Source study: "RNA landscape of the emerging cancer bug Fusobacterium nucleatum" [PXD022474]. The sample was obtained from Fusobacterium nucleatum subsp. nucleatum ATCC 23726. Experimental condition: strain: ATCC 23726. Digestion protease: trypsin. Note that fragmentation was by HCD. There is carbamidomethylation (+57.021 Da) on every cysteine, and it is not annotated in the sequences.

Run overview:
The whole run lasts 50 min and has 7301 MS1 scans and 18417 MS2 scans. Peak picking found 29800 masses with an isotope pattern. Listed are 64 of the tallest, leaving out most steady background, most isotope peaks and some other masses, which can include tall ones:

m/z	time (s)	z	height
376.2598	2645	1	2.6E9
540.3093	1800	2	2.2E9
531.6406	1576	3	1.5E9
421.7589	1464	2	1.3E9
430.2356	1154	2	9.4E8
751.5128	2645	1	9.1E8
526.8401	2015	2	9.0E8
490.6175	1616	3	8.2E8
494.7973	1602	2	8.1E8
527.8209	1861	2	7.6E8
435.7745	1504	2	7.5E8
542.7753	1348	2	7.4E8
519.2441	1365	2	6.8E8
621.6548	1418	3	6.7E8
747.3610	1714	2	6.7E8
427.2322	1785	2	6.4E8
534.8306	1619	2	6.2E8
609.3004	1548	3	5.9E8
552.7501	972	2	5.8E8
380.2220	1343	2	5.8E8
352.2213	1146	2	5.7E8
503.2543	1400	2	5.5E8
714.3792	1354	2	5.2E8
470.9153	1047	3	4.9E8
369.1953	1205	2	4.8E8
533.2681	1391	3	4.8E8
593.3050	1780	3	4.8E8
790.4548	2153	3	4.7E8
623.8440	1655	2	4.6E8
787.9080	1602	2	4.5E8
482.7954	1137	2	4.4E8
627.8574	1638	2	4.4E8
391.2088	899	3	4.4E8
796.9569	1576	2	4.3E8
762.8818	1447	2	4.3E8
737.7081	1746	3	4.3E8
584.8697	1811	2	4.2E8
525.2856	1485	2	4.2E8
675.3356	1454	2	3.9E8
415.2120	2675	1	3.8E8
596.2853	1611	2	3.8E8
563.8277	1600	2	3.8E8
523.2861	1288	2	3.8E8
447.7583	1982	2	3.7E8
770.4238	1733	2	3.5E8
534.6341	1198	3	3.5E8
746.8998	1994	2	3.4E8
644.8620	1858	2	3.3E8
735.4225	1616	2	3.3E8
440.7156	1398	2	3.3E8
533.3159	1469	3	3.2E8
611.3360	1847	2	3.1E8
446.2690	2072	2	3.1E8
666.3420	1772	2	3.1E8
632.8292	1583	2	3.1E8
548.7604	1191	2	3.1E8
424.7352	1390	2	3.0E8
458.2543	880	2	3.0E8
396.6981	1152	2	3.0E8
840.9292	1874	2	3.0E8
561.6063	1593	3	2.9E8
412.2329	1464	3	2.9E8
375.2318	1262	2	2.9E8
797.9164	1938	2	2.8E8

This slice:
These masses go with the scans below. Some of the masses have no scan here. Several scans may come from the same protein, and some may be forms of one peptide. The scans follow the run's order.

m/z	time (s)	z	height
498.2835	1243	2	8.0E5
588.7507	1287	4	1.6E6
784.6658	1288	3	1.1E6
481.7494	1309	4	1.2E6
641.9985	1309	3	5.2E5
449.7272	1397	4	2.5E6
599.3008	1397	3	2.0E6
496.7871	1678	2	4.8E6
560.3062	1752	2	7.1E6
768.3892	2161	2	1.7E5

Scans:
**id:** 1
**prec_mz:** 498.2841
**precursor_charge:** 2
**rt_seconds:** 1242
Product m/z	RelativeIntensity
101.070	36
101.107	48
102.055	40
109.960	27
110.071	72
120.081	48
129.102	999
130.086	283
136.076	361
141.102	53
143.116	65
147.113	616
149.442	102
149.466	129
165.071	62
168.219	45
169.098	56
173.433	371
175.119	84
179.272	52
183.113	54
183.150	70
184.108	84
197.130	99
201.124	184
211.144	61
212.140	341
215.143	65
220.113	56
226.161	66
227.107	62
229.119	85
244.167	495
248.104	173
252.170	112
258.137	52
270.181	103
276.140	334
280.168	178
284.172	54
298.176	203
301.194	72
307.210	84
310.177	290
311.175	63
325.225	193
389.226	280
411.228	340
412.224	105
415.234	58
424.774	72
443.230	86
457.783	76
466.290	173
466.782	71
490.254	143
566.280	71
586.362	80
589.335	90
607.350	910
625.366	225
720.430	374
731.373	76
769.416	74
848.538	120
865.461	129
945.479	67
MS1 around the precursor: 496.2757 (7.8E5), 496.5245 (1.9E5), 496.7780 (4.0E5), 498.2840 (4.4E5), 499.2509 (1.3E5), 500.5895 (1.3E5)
Assignments: 147.113 = y_1 +K | 310.177 = y_2 +Y | 411.228 = y_3 +T | 607.350 = y_5 +PV | 720.430 = y_6 +L | 848.538 = y_7 +K | 424.774 = y_7^2 | 276.140 = b_2 +M[Oxidation]K | 389.226 = b_3 +L | 129.102 = y_1-H2O | 130.086 = y_1-NH3 | 589.335 = y_5-H2O | 212.140 = b_2-CH4SO | 325.225 = b_3-CH4SO | 284.172 = b_5-H2O^2 | 466.290 = prec-CH4SO^2 | 280.168 = internal PVT-H2O | 298.176 = internal PVT | 101.107 = Imm-K | 136.076 = Imm-Y
Potential peptides:
- M[Oxidation]KLPVTYK [99%]

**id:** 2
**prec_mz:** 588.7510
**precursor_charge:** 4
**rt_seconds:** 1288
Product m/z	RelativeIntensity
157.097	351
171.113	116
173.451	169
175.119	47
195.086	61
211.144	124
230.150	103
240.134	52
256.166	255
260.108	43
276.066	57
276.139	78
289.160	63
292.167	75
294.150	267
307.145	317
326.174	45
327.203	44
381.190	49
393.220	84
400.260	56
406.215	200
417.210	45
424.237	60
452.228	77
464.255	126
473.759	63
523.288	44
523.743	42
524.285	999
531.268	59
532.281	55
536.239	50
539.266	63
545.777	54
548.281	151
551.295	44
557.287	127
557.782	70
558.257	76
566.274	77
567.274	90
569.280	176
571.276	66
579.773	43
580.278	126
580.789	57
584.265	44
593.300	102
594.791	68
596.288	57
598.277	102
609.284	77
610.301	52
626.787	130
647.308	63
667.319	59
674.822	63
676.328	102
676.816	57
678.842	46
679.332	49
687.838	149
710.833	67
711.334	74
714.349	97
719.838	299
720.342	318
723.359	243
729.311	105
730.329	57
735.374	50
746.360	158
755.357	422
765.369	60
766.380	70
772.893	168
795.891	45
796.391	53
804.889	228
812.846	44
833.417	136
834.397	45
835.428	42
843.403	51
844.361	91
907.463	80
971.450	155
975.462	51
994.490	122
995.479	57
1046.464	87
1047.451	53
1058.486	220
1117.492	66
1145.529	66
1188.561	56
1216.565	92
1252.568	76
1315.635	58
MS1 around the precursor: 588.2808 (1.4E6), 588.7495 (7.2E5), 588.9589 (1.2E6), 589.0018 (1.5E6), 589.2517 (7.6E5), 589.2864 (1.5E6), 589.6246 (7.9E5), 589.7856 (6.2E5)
Assignments: 307.145 = y_2 +CK | 406.215 = y_3 +V | 569.280 = y_4 +Y | 729.311 = y_5 +C | 292.167 = b_2 +YK | 536.239 = b_4 +ED | 545.777 = b_9^2 | 610.301 = b_10^2 +E | 674.822 = b_11^2 +E | 260.108 = b_4-NH3^2 | 393.220 = a_3
Potential peptides:
- YKEDTKPLDEECDCYVCK [90%]
Probable co-eluting peptide: GVVASVGHSGASYEAVM[Oxidation]K [z=3] - 157.097 = b_2 | 256.166 = b_3 | 294.150 = y_2 | 327.203 = b_4 | 464.255 = y_4 | 593.300 = y_5 | 843.403 = y_7 | 971.450 = y_9 | 1058.486 = y_10 | 1252.568 = y_12

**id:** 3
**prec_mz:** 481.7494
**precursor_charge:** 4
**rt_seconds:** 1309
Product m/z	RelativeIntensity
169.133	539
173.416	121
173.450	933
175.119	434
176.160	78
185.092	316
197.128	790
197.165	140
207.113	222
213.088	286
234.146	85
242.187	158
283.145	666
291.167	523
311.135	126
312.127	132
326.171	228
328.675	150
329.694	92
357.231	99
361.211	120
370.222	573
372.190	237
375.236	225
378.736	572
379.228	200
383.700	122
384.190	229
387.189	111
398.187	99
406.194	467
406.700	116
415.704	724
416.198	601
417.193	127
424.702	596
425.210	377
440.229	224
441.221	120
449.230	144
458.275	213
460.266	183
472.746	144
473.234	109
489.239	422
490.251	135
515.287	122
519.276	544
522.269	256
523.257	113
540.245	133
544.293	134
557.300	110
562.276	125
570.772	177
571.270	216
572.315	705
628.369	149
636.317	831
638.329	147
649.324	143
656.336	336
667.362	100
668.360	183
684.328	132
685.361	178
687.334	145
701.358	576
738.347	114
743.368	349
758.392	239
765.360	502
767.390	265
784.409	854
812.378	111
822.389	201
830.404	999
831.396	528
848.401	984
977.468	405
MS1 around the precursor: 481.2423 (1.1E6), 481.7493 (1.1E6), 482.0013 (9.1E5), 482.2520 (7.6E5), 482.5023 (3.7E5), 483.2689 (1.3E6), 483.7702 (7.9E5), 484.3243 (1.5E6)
Assignments: 234.146 = y_2 +SK | 291.167 = y_3 +G | 406.194 = y_4 +D | 519.276 = y_5 +I | 656.336 = y_6 +H | 328.675 = y_6^2 | 743.368 = y_7 +S | 372.190 = y_7^2 | 830.404 = y_8 +S | 415.704 = y_8^2 | 977.468 = y_9 +F | 489.239 = y_9^2 | 570.772 = y_10^2 +Y | 242.187 = b_2 +KI | 628.369 = b_5 +KEE | 638.329 = y_6-H2O | 812.378 = y_8-H2O | 406.700 = y_8-H2O^2 | 668.360 = b_6-NH3 | 387.189 = internal KEE | 571.270 = y_10^2 M+1
Potential peptides:
- KIKEEGVYFSSHIDGSK [99%]

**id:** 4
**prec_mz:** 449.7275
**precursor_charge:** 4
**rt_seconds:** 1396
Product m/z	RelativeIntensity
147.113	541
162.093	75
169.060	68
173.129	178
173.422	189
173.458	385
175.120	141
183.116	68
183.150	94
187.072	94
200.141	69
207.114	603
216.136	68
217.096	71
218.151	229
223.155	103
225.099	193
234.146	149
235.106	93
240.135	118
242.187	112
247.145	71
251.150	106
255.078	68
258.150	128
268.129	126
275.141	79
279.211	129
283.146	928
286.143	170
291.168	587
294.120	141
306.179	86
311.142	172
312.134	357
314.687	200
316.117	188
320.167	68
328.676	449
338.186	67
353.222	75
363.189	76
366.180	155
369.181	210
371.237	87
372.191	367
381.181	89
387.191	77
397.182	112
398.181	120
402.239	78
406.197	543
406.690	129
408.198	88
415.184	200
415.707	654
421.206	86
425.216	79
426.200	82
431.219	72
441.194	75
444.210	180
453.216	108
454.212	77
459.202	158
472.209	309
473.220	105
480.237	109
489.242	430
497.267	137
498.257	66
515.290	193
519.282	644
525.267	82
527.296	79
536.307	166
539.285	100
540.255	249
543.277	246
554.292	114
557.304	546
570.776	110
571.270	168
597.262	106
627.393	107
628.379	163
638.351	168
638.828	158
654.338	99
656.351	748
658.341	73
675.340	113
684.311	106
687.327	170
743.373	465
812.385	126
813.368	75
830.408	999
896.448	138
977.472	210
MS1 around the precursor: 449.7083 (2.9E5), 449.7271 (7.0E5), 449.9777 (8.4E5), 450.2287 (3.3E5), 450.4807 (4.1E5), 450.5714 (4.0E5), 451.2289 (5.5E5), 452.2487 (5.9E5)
Against scan 3, the neutral mass is about 128.09 Da lighter. Recurring here: scan 3's y_6, y_6^2, y_7, y_7^2, y_8, y_8^2, y_9 and y_9^2.
Assignments: 147.113 = y_1 +K | 234.146 = y_2 +S | 291.168 = y_3 +G | 406.197 = y_4 +D | 519.282 = y_5 +I | 656.351 = y_6 +H | 328.676 = y_6^2 | 743.373 = y_7 +S | 372.191 = y_7^2 | 830.408 = y_8 +S | 415.707 = y_8^2 | 977.472 = y_9 +F | 489.242 = y_9^2 | 242.187 = b_2 +IK | 371.237 = b_3 +E | 557.304 = b_5 +EG | 570.776 = b_10^2 | 216.136 = y_2-H2O | 363.189 = y_7-H2O^2 | 812.385 = y_8-H2O | 813.368 = y_8-NH3 | 480.237 = y_9-H2O^2 | 353.222 = b_3-H2O | 539.285 = b_5-H2O | 638.351 = b_6-H2O | 320.167 = b_6-NH3^2 | 169.060 = internal EG-H2O | 187.072 = internal EG | 223.155 = internal HI-CO | 225.099 = internal SH | 251.150 = internal HI | 268.129 = internal EGV-H2O | 283.146 = internal YF-CO | 286.143 = internal EGV | 294.120 = internal SSH-H2O | 311.142 = internal YF | 312.134 = internal SSH | 316.117 = internal EEG | 338.186 = internal SHI | 366.180 = internal HID | 369.181 = internal KEE-H2O | 387.191 = internal KEE | 415.184 = internal EEGV | 425.216 = internal SSHI | 444.210 = internal KEEG | 459.202 = internal FSSH
Potential peptides:
- IKEEGVYFSSHIDGSK [99%]

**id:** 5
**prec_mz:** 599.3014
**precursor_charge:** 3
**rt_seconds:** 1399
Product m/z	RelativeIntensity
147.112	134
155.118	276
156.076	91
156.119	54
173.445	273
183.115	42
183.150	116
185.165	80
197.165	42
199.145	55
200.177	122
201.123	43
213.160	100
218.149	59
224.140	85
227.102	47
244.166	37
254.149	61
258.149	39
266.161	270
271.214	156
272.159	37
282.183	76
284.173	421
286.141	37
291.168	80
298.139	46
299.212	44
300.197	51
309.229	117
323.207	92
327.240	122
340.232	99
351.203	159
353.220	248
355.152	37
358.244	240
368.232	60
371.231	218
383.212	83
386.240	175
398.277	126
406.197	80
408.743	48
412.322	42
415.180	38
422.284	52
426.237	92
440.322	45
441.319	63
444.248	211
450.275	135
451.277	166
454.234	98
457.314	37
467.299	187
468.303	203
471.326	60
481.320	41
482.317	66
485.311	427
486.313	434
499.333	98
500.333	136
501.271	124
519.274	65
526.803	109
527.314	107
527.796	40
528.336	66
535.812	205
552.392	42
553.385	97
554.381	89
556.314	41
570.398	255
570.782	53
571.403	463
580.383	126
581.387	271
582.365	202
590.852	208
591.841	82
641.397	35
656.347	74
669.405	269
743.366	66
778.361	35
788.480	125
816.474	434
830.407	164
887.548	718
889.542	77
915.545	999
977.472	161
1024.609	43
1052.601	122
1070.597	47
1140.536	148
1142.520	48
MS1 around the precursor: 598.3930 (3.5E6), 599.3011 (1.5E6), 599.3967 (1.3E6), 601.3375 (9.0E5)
Same neutral mass as scan 4, at another charge and at about the same time. The peaks in common include that scan's y_1, y_3, y_4, y_5, y_6, y_7, y_8 and y_9.
Assignments: 147.112 = y_1 +K | 291.168 = y_3 +GS | 406.197 = y_4 +D | 519.274 = y_5 +I | 656.347 = y_6 +H | 743.366 = y_7 +S | 830.407 = y_8 +S | 977.472 = y_9 +F | 371.231 = b_3 +IKE | 1140.536 = b_10 | 570.782 = b_10^2 | 501.271 = y_5-H2O | 353.220 = b_3-H2O
Potential peptides:
- IKEEGVYFSSHIDGSK [90%]

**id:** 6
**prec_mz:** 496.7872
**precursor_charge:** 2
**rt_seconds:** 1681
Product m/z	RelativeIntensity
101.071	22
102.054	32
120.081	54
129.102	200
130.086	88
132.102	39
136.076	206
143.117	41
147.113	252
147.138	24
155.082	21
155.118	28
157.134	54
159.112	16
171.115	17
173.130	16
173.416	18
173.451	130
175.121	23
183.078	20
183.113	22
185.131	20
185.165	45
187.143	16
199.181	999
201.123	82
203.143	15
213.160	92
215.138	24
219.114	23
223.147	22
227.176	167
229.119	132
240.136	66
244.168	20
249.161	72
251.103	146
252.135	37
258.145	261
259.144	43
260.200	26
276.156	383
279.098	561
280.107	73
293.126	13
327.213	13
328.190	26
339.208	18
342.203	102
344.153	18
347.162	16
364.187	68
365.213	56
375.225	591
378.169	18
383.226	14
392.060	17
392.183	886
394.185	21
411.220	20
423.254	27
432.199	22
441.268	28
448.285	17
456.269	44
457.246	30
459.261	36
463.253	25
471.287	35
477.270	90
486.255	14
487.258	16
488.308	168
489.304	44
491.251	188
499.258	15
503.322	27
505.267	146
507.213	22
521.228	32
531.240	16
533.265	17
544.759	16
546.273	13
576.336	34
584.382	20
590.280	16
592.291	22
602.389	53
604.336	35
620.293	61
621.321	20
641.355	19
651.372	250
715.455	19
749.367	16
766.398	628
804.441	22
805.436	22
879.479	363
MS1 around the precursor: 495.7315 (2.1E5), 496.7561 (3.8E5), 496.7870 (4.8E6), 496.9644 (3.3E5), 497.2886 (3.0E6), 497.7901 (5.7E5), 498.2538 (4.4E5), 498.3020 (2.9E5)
Assignments: 147.113 = y_1 +K | 276.156 = y_2 +E | 375.225 = y_3 +V | 488.308 = y_4 +I | 651.372 = y_5 +Y | 766.398 = y_6 +D | 879.479 = y_7 +L | 227.176 = b_2 +IL | 342.203 = b_3 +D | 505.267 = b_4 +Y | 129.102 = y_1-H2O | 130.086 = y_1-NH3 | 258.145 = y_2-H2O | 471.287 = y_4-NH3 | 749.367 = y_6-NH3 | 487.258 = b_4-H2O | 199.181 = a_2 | 477.270 = a_4 | 185.165 = internal IV-CO | 201.123 = internal LD-CO | 213.160 = internal IV | 229.119 = internal LD | 251.103 = internal DY-CO | 279.098 = internal DY | 392.183 = internal LDY | 491.251 = internal DYIV | 102.054 = Imm-E | 136.076 = Imm-Y
Potential peptides:
- ILDYIVEK [99%]

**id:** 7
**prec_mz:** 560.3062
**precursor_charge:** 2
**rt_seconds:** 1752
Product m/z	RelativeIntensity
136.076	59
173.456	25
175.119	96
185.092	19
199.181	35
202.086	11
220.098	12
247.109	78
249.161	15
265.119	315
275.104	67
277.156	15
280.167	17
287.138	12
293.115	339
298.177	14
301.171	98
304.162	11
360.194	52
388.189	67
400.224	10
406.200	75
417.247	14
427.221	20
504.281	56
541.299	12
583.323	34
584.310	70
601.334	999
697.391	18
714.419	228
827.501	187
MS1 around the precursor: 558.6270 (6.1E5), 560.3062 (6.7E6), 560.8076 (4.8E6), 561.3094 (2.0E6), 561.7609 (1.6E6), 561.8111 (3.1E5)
Assignments: 175.119 = y_1 +R | 304.162 = y_2 +E | 417.247 = y_3 +I | 504.281 = y_4 +S | 601.334 = y_5 +P | 301.171 = y_5^2 | 714.419 = y_6 +I | 827.501 = y_7 +I | 293.115 = b_2 +EY | 406.200 = b_3 +I | 287.138 = y_2-NH3 | 400.224 = y_3-NH3 | 583.323 = y_5-H2O | 584.310 = y_5-NH3 | 697.391 = y_6-NH3 | 275.104 = b_2-H2O | 388.189 = b_3-H2O | 265.119 = a_2 | 185.092 = internal PS | 249.161 = internal YI-CO | 277.156 = internal YI | 280.167 = internal IPS-H2O | 298.177 = internal IPS | 427.221 = internal PSIE | 136.076 = Imm-Y
Potential peptides:
- EYIIPSIER [99%]

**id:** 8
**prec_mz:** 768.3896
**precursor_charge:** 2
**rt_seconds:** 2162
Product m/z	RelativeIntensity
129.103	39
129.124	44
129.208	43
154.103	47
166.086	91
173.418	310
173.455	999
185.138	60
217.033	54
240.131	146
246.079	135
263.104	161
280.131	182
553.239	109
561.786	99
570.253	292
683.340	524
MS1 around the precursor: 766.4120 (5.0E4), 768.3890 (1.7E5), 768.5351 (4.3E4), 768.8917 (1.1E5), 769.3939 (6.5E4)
Assignments: -
Potential peptides: unknown

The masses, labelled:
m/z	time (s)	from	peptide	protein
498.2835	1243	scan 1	M[Oxidation]KLPVTYK	tgt
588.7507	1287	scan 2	YKEDTKPLDEECDCYVCK	tgt
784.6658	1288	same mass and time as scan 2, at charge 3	YKEDTKPLDEECDCYVCK	tgt
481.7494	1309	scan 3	KIKEEGVYFSSHIDGSK	tgt
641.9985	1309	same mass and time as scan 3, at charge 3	KIKEEGVYFSSHIDGSK	tgt
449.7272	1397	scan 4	IKEEGVYFSSHIDGSK	tgt
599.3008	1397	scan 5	IKEEGVYFSSHIDGSK	tgt
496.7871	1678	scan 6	ILDYIVEK	tgt
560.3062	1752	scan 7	EYIIPSIER	tgt
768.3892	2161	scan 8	not assigned	-

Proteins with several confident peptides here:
- Scans 1, 2, 3, 4, 5, 6 and 7: 6 peptides of Queuine tRNA-ribosyltransferase (tgt, Q8RDN0). These scans cover residues 1-8, 107-123, 157-165, 232-239 and 296-313 of its 373 residues.